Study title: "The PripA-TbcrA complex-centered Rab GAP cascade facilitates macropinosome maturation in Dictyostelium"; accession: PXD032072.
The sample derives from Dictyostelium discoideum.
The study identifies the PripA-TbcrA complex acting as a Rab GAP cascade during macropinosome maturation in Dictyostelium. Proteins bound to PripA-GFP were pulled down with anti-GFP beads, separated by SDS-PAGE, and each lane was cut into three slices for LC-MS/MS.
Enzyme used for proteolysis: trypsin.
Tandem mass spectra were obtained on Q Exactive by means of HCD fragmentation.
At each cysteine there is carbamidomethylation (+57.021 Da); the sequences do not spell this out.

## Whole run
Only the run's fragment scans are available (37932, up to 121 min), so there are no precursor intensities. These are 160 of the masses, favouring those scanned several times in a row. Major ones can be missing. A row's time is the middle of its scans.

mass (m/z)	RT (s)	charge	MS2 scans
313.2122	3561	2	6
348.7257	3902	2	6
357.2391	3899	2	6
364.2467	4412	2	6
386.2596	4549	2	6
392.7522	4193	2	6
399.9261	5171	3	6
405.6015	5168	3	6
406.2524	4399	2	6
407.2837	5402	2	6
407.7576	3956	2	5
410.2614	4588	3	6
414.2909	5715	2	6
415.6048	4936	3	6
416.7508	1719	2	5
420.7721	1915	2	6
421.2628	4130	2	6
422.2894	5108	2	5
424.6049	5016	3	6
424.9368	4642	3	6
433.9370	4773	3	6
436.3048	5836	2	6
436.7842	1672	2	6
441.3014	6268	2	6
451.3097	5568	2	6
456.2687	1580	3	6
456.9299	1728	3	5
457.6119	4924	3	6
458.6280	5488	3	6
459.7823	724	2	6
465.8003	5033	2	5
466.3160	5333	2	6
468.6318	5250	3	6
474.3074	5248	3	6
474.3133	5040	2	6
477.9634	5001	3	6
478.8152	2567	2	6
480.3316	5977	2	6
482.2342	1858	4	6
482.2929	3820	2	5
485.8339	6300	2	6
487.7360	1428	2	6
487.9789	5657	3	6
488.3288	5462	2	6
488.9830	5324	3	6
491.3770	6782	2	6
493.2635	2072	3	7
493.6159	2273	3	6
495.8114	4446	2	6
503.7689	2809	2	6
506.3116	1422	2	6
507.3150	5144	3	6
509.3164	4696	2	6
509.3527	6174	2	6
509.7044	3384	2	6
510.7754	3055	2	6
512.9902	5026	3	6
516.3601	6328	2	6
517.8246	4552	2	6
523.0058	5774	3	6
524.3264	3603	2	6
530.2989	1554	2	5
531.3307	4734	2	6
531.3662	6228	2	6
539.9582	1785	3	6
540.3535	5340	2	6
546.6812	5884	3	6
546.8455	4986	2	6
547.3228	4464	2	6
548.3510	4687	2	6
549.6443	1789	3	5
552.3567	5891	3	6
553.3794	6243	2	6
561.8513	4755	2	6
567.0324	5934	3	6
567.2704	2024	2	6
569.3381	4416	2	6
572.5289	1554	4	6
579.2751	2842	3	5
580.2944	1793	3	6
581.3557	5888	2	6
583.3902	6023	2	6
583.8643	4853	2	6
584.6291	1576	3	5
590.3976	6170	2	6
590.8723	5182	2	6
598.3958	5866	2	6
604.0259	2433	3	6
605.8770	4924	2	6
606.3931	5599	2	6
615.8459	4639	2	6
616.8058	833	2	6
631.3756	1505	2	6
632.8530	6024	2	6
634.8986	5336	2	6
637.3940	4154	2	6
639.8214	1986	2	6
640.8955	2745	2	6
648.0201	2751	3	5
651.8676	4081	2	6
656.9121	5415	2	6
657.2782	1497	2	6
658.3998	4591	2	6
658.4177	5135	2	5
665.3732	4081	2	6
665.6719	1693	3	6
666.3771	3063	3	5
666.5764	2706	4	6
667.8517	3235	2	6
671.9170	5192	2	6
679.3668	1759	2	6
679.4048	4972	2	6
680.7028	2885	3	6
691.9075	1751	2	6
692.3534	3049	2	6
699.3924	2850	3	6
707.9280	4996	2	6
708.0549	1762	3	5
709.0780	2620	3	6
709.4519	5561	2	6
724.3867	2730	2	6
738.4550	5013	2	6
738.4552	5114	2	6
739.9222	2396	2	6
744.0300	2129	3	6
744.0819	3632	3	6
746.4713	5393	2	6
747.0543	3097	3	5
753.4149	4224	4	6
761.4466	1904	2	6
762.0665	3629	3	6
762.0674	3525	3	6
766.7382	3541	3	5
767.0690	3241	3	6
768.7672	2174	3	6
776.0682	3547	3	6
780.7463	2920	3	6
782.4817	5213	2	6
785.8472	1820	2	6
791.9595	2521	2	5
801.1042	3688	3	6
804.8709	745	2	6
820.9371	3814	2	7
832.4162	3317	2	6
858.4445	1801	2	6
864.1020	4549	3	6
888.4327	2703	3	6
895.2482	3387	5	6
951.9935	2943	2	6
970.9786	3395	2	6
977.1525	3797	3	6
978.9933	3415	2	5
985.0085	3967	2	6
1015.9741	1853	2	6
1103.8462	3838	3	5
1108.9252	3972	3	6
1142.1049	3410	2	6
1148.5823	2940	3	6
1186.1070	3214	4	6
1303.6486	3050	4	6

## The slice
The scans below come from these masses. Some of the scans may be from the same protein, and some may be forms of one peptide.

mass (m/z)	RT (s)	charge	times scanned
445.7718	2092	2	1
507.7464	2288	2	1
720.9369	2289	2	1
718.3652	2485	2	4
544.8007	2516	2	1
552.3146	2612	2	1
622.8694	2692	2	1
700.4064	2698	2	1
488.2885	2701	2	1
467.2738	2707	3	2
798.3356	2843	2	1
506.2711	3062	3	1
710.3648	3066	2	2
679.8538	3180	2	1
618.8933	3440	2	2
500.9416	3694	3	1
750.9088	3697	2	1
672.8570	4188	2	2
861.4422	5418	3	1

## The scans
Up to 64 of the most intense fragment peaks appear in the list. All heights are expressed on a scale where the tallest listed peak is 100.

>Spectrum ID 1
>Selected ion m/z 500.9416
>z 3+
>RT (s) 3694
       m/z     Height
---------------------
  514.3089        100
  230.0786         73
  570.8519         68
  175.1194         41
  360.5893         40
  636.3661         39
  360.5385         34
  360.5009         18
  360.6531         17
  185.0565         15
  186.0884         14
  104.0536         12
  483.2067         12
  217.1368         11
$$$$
Putative peptide: DNMLANVVEALRR
Match probability: 90%
Protein: Large ribosomal subunit protein uL16 (rpl10, Q54J69)
Peak labels: 104.0536 immonium M, 175.1194 y1, 186.0884 int(AN), 230.0786 b2, 514.3089 y9^2, 570.8519 y10^2, 636.3661 y11^2

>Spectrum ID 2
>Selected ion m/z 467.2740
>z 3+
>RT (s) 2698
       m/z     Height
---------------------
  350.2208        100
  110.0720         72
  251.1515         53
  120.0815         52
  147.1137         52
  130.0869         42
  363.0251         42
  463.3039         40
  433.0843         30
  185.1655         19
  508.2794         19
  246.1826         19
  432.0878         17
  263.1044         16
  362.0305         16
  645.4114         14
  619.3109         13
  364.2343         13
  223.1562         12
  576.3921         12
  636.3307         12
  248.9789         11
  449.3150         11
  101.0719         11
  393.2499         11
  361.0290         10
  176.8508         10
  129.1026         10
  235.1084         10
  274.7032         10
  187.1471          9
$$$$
Putative peptide: VIHILSTQDFVK
Match probability: 99%
Protein: Small ribosomal subunit protein uS10 (rps20, Q54Y41)
Peak labels: 101.0719 immonium Q, 110.0720 immonium H, 120.0815 immonium F, 129.1026 y1-18, 130.0869 y1-17, 147.1137 y1, 185.1655 a2, 223.1562 int(IH-28), 235.1084 int(DF-28), 246.1826 y2, 251.1515 int(IH), 263.1044 int(DF), 350.2208 b3, 364.2343 int(IHI), 393.2499 y3, 463.3039 b4, 508.2794 y4, 576.3921 b5, 619.3109 y5-17, 636.3307 y5, 645.4114 b6-18

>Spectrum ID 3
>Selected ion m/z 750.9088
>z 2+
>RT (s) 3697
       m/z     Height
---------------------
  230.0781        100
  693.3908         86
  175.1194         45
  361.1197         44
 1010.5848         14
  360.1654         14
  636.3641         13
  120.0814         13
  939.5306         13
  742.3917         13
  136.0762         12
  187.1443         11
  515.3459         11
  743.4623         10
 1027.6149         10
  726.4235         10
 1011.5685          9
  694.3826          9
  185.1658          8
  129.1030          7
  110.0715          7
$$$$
The same neutral mass as scan 1, in a different charge state and at about the same time. Recurring here: that scan's b2, y1 and y11^2.
Putative peptide: DNMLANVVEALRR
Match probability: 99%
Protein: Large ribosomal subunit protein uL16 (rpl10, Q54J69)
Peak labels: 175.1194 y1, 230.0781 b2, 361.1197 b3, 515.3459 y4, 636.3641 y11^2, 693.3908 y12^2, 726.4235 y6-17, 742.3917 precursor-17^2, 743.4623 y6, 939.5306 y8-17, 1010.5848 y9-17, 1027.6149 y9

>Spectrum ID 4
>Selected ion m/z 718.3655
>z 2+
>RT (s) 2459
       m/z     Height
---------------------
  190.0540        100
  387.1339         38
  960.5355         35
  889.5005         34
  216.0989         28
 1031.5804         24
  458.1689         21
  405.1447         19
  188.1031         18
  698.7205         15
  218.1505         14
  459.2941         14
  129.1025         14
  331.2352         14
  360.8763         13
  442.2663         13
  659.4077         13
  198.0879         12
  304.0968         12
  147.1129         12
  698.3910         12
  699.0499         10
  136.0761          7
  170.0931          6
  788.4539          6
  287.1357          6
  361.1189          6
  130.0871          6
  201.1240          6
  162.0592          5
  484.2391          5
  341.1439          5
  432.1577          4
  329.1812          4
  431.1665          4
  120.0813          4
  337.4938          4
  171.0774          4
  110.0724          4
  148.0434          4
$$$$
Putative peptide: (ac)-M(ox)NTAATETVQLAK
Match probability: 99%
Protein: Small ribosomal subunit protein eS28 (rps28, Q54MZ5)
Peak labels: 129.1025 y1-18, 130.0871 y1-17, 147.1129 y1, 162.0592 a1, 188.1031 int(NT-28), 190.0540 b1, 198.0879 int(NT-18), 201.1240 y2-17, 216.0989 int(NT), 218.1505 y2, 287.1357 int(NTA), 304.0968 b2, 329.1812 int(TVQ), 331.2352 y3, 341.1439 b3-64, 387.1339 b3-18, 405.1447 b3, 442.2663 y4-17, 458.1689 b4-18, 459.2941 y4, 659.4077 y6, 788.4539 y7, 889.5005 y8, 960.5355 y9, 1031.5804 y10

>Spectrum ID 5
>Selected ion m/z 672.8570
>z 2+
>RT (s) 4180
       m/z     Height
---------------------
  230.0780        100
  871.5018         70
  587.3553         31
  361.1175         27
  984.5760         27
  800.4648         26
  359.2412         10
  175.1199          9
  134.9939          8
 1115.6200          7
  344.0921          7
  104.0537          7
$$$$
Compared with scan 3, the neutral mass is about 156.10 Da lighter. Shared peaks include that scan's b2, b3 and y1. Shifted by that mass: scan 3's y4 to 359.2412 (y3 here), y6 to 587.3553 (y5 here), y9 to 871.5018 (y8 here).
Putative peptide: DNMLANVVEALR
Match probability: 99%
Protein: Large ribosomal subunit protein uL16 (rpl10, Q54J69)
Peak labels: 104.0537 immonium M, 175.1199 y1, 230.0780 b2, 344.0921 b3-17, 359.2412 y3, 361.1175 b3, 587.3553 y5, 800.4648 y7, 871.5018 y8, 984.5760 y9, 1115.6200 y10

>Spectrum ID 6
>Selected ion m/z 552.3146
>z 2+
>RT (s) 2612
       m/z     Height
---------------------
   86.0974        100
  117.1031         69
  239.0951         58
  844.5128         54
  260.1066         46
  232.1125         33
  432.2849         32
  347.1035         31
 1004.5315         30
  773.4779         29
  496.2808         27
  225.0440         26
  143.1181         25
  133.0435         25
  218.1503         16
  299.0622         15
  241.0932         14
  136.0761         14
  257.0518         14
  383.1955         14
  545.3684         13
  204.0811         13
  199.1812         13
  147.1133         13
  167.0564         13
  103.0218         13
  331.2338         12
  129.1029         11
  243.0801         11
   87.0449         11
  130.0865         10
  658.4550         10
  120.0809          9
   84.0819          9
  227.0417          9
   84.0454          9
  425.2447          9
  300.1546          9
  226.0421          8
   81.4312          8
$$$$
Putative peptide: VCADIITLAK
Match probability: 99%
Protein: Small ribosomal subunit protein uS10 (rps20, Q54Y41)
Peak labels: 84.0819 immonium K-17, 86.0974 immonium L/I, 129.1029 y1-18, 130.0865 y1-17, 133.0435 immonium C(cam), 147.1133 y1, 218.1503 y2, 232.1125 a2, 260.1066 b2, 300.1546 int(ADI), 331.2338 y3, 347.1035 int(CAD), 432.2849 y4, 545.3684 y5, 658.4550 y6, 773.4779 y7, 844.5128 y8, 1004.5315 y9

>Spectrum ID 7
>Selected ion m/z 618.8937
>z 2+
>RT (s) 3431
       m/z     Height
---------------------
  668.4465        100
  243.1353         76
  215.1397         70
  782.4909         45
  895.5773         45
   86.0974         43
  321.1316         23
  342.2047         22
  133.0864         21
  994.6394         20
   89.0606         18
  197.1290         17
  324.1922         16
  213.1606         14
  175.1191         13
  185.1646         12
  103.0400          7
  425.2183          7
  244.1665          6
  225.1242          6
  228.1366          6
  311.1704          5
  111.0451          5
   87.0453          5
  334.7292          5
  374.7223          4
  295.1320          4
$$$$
Putative peptide: ELVLNPVIIAR
Match probability: 99%
Protein: Actin-related protein 2/3 complex subunit 4 (arcD, O96625)
Peak labels: 86.0974 immonium L/I, 175.1191 y1, 185.1646 int(LV-28), 197.1290 int(PV), 213.1606 int(LV), 215.1397 a2, 225.1242 b2-18, 228.1366 int(LN), 243.1353 b2, 311.1704 int(NPV), 324.1922 b3-18, 334.7292 y6^2, 342.2047 b3, 668.4465 y6, 782.4909 y7, 895.5773 y8, 994.6394 y9

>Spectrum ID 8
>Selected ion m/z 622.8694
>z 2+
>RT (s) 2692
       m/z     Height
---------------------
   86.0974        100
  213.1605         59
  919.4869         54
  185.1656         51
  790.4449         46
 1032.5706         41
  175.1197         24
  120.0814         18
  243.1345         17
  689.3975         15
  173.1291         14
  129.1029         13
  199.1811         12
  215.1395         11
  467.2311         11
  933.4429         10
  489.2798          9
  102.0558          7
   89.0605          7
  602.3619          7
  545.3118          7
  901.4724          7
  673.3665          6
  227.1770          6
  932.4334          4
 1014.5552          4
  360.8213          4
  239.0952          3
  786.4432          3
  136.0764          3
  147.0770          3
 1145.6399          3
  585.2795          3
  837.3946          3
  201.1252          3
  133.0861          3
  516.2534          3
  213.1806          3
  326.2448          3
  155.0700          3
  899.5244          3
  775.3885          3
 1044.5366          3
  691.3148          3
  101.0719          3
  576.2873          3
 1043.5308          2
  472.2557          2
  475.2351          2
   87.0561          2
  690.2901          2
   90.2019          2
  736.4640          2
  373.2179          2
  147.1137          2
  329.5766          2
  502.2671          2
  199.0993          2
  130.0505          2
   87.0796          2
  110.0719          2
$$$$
Putative peptide: VLIETSINSIR
Match probability: 99%
Protein: Actin-related protein 2/3 complex subunit 4 (arcD, O96625)
Peak labels: 86.0974 immonium L/I, 87.0561 immonium N, 102.0558 immonium E, 173.1291 int(SI-28), 175.1197 y1, 185.1656 a2, 199.1811 int(LI-28), 201.1252 int(SI), 213.1605 b2, 215.1395 int(IE-28), 227.1770 int(LI), 243.1345 int(IE), 326.2448 b3, 472.2557 y4-17, 489.2798 y4, 602.3619 y5, 689.3975 y6, 790.4449 y7, 901.4724 y8-18, 919.4869 y8, 1014.5552 y9-18, 1032.5706 y9

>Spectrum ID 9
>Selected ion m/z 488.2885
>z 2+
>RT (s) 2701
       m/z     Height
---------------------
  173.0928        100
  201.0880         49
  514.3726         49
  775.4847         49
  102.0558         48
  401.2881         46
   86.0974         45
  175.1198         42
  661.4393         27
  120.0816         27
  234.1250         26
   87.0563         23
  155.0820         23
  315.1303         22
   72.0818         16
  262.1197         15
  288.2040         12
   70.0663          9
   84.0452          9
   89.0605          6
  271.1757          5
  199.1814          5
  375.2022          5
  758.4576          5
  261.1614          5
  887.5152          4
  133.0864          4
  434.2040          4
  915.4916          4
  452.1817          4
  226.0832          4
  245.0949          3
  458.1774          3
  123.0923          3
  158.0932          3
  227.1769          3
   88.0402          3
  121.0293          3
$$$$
Putative peptide: AENFIILR
Match probability: 99%
Protein: Actin-related protein 2/3 complex subunit 4 (arcD, O96625)
Peak labels: 84.0452 immonium E-18, 86.0974 immonium L/I, 87.0563 immonium N, 102.0558 immonium E, 120.0816 immonium F, 158.0932 y1-17, 173.0928 a2, 175.1198 y1, 199.1814 int(II-28), 201.0880 b2, 227.1769 int(II), 234.1250 int(NF-28), 261.1614 int(FI), 262.1197 int(NF), 271.1757 y2-17, 288.2040 y2, 315.1303 b3, 375.2022 int(NFI), 401.2881 y3, 514.3726 y4, 661.4393 y5, 758.4576 y6-17, 775.4847 y6

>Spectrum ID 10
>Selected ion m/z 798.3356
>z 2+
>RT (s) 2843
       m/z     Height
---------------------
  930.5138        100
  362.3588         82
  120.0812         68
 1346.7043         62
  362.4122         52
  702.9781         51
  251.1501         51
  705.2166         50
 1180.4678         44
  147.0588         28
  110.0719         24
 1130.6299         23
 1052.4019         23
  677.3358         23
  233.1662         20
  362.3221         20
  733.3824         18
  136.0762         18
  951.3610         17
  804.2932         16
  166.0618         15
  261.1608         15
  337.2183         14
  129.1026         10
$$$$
Putative peptide: no reliable match

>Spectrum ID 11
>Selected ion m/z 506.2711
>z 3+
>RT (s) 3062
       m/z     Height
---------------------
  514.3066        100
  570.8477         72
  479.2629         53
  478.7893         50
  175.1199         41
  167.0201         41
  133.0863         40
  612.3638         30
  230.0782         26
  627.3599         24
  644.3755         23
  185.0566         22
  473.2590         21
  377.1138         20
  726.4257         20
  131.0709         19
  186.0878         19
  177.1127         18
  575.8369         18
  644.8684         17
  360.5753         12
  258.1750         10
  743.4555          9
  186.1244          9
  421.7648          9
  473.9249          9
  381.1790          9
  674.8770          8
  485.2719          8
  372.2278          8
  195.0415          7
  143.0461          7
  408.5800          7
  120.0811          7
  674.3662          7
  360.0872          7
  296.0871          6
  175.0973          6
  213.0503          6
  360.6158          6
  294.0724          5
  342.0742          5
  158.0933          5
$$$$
Relative to scan 3, the neutral mass is about 15.99 Da heavier. The peaks in common include scan 3's b2, y1 and y6. Shifted by that mass: that scan's b3 to 377.1138.
Putative peptide: DNM(ox)LANVVEALRR
Match probability: 99%
Protein: Large ribosomal subunit protein uL16 (rpl10, Q54J69)
Peak labels: 158.0933 y1-17, 175.1199 y1, 186.0878 int(AN), 213.0503 b2-17, 230.0782 b2, 258.1750 y4^2, 360.0872 b3-17, 372.2278 y6^2, 377.1138 b3, 421.7648 y7^2, 478.7893 y8^2, 514.3066 y9^2, 570.8477 y10^2, 627.3599 y5-17, 726.4257 y6-17, 743.4555 y6

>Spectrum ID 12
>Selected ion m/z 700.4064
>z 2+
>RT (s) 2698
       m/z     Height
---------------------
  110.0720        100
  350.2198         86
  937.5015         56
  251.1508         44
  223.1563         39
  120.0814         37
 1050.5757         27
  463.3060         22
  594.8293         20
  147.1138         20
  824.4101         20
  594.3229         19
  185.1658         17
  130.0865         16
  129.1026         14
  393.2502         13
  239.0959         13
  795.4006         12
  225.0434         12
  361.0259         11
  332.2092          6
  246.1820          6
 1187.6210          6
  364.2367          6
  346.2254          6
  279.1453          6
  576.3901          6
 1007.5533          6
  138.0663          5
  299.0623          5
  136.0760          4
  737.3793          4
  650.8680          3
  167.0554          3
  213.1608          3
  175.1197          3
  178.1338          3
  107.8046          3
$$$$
Same neutral mass as scan 2, at another charge and at about the same time. The peaks in common include that scan's b3, b4, b5, y1, y2 and y3.
Putative peptide: VIHILSTQDFVK
Match probability: 99%
Protein: Small ribosomal subunit protein uS10 (rps20, Q54Y41)
Peak labels: 110.0720 immonium H, 120.0814 immonium F, 129.1026 y1-18, 130.0865 y1-17, 147.1138 y1, 185.1658 a2, 213.1608 b2, 223.1563 int(IH-28), 246.1820 y2, 251.1508 int(IH), 332.2092 b6^2, 350.2198 b3, 364.2367 int(IHI), 393.2502 y3, 463.3060 b4, 576.3901 b5, 594.3229 y10^2, 594.8293 y10^2 isotope, 650.8680 y11^2, 737.3793 y6, 824.4101 y7, 937.5015 y8, 1007.5533 b9, 1050.5757 y9, 1187.6210 y10

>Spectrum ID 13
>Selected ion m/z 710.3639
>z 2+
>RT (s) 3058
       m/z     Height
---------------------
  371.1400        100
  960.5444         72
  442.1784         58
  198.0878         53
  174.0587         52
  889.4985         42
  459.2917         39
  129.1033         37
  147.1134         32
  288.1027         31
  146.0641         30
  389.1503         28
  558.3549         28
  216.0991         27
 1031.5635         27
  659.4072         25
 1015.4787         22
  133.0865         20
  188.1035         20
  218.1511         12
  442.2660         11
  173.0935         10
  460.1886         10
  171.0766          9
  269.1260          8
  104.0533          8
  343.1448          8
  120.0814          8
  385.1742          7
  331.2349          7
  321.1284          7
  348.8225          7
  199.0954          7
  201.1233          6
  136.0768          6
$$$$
Against scan 4, the neutral mass is about 16.00 Da lighter. The peaks in common include that scan's y1, y2, y3, y4, y6, y8, y9 and y10. Shifted by that mass: that scan's b3 to 389.1503.
Putative peptide: (ac)-MNTAATETVQLAK
Match probability: 99%
Protein: Small ribosomal subunit protein eS28 (rps28, Q54MZ5)
Peak labels: 104.0533 immonium M, 129.1033 y1-18, 146.0641 a1, 147.1134 y1, 173.0935 int(TA), 174.0587 b1, 188.1035 int(NT-28), 198.0878 int(NT-18), 201.1233 y2-17, 216.0991 int(NT), 218.1511 y2, 288.1027 b2, 331.2349 y3, 371.1400 b3-18, 389.1503 b3, 442.1784 b4-18, 442.2660 y4-17, 459.2917 y4, 460.1886 b4, 558.3549 y5, 659.4072 y6, 889.4985 y8, 960.5444 y9, 1031.5635 y10

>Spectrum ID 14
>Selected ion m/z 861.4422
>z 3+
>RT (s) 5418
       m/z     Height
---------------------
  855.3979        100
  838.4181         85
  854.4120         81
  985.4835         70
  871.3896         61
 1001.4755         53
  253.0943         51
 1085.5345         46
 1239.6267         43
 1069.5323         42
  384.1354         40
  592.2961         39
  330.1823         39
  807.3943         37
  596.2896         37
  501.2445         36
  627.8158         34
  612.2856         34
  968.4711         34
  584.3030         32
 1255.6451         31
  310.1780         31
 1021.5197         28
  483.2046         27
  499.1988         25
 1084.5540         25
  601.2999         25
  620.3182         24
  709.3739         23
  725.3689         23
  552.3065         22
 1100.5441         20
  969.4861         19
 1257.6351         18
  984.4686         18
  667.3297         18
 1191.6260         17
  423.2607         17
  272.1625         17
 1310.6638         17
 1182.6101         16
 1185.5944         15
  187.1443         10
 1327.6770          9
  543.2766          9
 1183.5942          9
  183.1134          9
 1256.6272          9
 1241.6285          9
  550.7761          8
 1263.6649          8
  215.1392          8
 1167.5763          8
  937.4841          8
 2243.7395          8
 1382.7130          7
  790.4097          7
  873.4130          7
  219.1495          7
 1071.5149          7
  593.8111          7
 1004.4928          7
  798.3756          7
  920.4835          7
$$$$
Putative peptide: not identified

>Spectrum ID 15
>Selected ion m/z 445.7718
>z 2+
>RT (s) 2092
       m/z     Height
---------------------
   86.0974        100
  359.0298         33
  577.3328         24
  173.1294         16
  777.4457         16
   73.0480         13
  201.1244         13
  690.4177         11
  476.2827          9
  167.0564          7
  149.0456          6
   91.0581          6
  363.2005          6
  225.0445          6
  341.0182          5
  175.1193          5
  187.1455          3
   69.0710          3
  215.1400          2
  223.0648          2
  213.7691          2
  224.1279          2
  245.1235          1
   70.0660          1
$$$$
Putative peptide: ISITLTSR
Match probability: 99%
Protein: Small ribosomal subunit protein uS10 (rps20, Q54Y41)
Peak labels: 86.0974 immonium L/I, 173.1294 a2, 175.1193 y1, 187.1455 int(IT-28), 201.1244 b2, 215.1400 int(IT), 245.1235 y2-17, 363.2005 y3, 476.2827 y4, 577.3328 y5, 690.4177 y6, 777.4457 y7

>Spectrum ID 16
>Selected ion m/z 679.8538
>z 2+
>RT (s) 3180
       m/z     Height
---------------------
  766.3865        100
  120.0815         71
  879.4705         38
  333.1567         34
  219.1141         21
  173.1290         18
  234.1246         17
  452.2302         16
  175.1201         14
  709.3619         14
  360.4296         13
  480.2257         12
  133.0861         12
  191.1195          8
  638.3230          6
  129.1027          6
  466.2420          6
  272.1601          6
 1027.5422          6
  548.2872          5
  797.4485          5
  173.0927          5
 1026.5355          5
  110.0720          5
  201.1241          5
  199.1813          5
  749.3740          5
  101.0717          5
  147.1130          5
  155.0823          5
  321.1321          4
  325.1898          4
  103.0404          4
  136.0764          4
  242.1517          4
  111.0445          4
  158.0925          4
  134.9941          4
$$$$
Putative peptide: FANFIGATAFSGR
Match probability: 99%
Protein: Small ribosomal subunit protein uS2 (rpsA, Q55BY1)
Peak labels: 120.0815 immonium F, 155.0823 int(AT-18), 158.0925 y1-17, 173.0927 int(AT), 175.1201 y1, 191.1195 a2, 219.1141 b2, 242.1517 int(IGA), 333.1567 b3, 452.2302 a4, 466.2420 y4, 480.2257 b4, 638.3230 y6, 709.3619 y7, 766.3865 y8, 879.4705 y9, 1026.5355 y10, 1027.5422 y10 isotope

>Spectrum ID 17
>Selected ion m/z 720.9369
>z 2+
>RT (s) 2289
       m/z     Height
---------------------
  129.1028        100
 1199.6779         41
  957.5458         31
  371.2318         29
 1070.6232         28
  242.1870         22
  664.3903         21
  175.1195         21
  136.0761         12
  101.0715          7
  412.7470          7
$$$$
Putative peptide: LKEINQNLSLIR
Match probability: 90%
Protein: Probable ribosome biogenesis protein RLP24 (rlp24, Q86B05)
Peak labels: 101.0715 immonium Q, 175.1195 y1, 242.1870 b2, 371.2318 b3, 664.3903 y11^2, 957.5458 y8, 1199.6779 y10

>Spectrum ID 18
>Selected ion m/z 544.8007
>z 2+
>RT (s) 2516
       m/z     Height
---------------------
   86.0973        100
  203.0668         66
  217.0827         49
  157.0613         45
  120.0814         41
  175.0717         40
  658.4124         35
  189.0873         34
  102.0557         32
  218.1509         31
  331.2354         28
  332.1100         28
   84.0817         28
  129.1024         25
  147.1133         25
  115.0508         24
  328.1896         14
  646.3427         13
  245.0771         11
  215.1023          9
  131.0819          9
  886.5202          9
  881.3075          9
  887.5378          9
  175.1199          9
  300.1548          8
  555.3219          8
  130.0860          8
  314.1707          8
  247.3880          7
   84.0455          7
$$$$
Putative peptide: SDEVDVILAK
Match probability: 99%
Protein: Actin-related protein 2/3 complex subunit 4 (arcD, O96625)
Peak labels: 84.0455 immonium E-18, 84.0817 immonium K-17, 86.0973 immonium L/I, 102.0557 immonium E, 129.1024 y1-18, 130.0860 y1-17, 147.1133 y1, 175.0717 a2, 203.0668 b2, 215.1023 int(VD), 217.0827 int(DE-28), 218.1509 y2, 245.0771 int(DE), 314.1707 int(VDV), 328.1896 int(DVI), 331.2354 y3, 332.1100 b3, 658.4124 y6, 886.5202 y8

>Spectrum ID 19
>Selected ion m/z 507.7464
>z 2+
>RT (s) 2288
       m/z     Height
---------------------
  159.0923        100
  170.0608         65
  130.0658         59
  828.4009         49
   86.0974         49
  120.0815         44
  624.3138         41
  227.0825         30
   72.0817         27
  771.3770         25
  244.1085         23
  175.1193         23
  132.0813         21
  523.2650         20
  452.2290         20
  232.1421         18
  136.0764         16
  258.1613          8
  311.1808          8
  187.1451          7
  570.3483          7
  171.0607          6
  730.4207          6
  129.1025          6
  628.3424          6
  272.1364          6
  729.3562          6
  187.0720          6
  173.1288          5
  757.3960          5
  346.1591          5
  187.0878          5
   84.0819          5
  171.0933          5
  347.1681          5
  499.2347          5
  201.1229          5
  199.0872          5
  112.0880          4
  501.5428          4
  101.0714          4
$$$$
Putative peptide: WGFTAYNR
Match probability: 99%
Protein: Large ribosomal subunit protein uL16 (rpl10, Q54J69)
Peak labels: 112.0880 immonium R-17, 120.0815 immonium F, 136.0764 immonium Y, 159.0923 immonium W, 175.1193 y1, 244.1085 b2, 272.1364 y2-17, 452.2290 y3, 499.2347 precursor-17^2, 523.2650 y4, 624.3138 y5, 771.3770 y6, 828.4009 y7

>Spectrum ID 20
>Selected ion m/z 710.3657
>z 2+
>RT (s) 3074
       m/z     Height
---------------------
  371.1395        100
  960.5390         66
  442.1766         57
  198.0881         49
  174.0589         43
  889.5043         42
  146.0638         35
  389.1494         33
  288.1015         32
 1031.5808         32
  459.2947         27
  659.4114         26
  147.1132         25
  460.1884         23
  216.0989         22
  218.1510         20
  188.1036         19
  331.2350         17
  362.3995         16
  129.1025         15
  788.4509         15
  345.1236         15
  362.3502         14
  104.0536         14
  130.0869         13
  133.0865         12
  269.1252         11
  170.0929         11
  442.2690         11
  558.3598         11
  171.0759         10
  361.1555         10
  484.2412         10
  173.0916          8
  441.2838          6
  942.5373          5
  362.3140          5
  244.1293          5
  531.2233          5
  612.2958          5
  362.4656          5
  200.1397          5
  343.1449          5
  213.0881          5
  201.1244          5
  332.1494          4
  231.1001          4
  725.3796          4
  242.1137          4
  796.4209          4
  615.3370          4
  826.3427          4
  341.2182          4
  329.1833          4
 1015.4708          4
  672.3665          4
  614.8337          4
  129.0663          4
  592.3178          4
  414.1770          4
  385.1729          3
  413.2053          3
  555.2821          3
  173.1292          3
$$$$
Same precursor as scan 13 and at about the same time. Recurring here: scan 13's y2, y3, y4, y5, y6, y8, y9 and y10.
Putative peptide: (ac)-MNTAATETVQLAK
Match probability: 99%
Protein: Small ribosomal subunit protein eS28 (rps28, Q54MZ5)
Peak labels: 104.0536 immonium M, 129.1025 y1-18, 130.0869 y1-17, 146.0638 a1, 147.1132 y1, 173.0916 int(TA), 174.0589 b1, 188.1036 int(NT-28), 198.0881 int(NT-18), 200.1397 y2-18, 201.1244 y2-17, 213.0881 int(TE-18), 216.0989 int(NT), 218.1510 y2, 231.1001 int(TE), 244.1293 int(TAA), 288.1015 b2, 329.1833 int(TVQ), 331.2350 y3, 341.2182 int(VQL), 361.1555 a3, 371.1395 b3-18, 389.1494 b3, 441.2838 y4-18, 442.1766 b4-18, 442.2690 y4-17, 459.2947 y4, 460.1884 b4, 531.2233 b5, 558.3598 y5, 614.8337 y12-18^2, 615.3370 y12-18^2 isotope, 659.4114 y6, 788.4509 y7, 889.5043 y8, 942.5373 y9-18, 960.5390 y9, 1031.5808 y10

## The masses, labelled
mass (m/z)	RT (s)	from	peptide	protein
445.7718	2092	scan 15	ISITLTSR	rps20
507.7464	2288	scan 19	WGFTAYNR	rpl10
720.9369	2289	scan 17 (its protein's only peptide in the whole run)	LKEINQNLSLIR	rlp24 (rests on one peptide)
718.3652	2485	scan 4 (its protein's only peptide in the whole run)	(ac)-M(ox)NTAATETVQLAK	rps28 (rests on one peptide)
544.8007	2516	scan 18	SDEVDVILAK	arcD
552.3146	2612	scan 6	VCADIITLAK	rps20
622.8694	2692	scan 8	VLIETSINSIR	arcD
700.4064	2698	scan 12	VIHILSTQDFVK	rps20
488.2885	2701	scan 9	AENFIILR	arcD
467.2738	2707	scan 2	VIHILSTQDFVK	rps20
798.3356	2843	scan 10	not assigned	-
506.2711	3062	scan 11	DNM(ox)LANVVEALRR	rpl10
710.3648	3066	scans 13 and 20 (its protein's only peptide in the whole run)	(ac)-MNTAATETVQLAK	rps28 (rests on one peptide)
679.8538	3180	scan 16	FANFIGATAFSGR	rpsA
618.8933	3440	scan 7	ELVLNPVIIAR	arcD
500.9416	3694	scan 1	DNMLANVVEALRR	rpl10
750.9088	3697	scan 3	DNMLANVVEALRR	rpl10
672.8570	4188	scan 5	DNMLANVVEALR	rpl10
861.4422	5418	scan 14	not assigned	-

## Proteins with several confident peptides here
- Scans 1, 3, 5, 11 and 19: 3 peptides of Large ribosomal subunit protein uL16 (rpl10, Q54J69). These scans cover residues 142-154 and 171-178 of its 217 residues.
- Scans 2, 6, 12 and 15: 3 peptides of Small ribosomal subunit protein uS10 (rps20, Q54Y41). These scans cover residues 21-28, 36-45 and 89-100 of its 124 residues.
- Scans 7, 8, 9 and 18: 4 peptides of Actin-related protein 2/3 complex subunit 4 (arcD, O96625). These scans cover residues 45-55, 61-71, 79-88 and 98-105 of its 169 residues.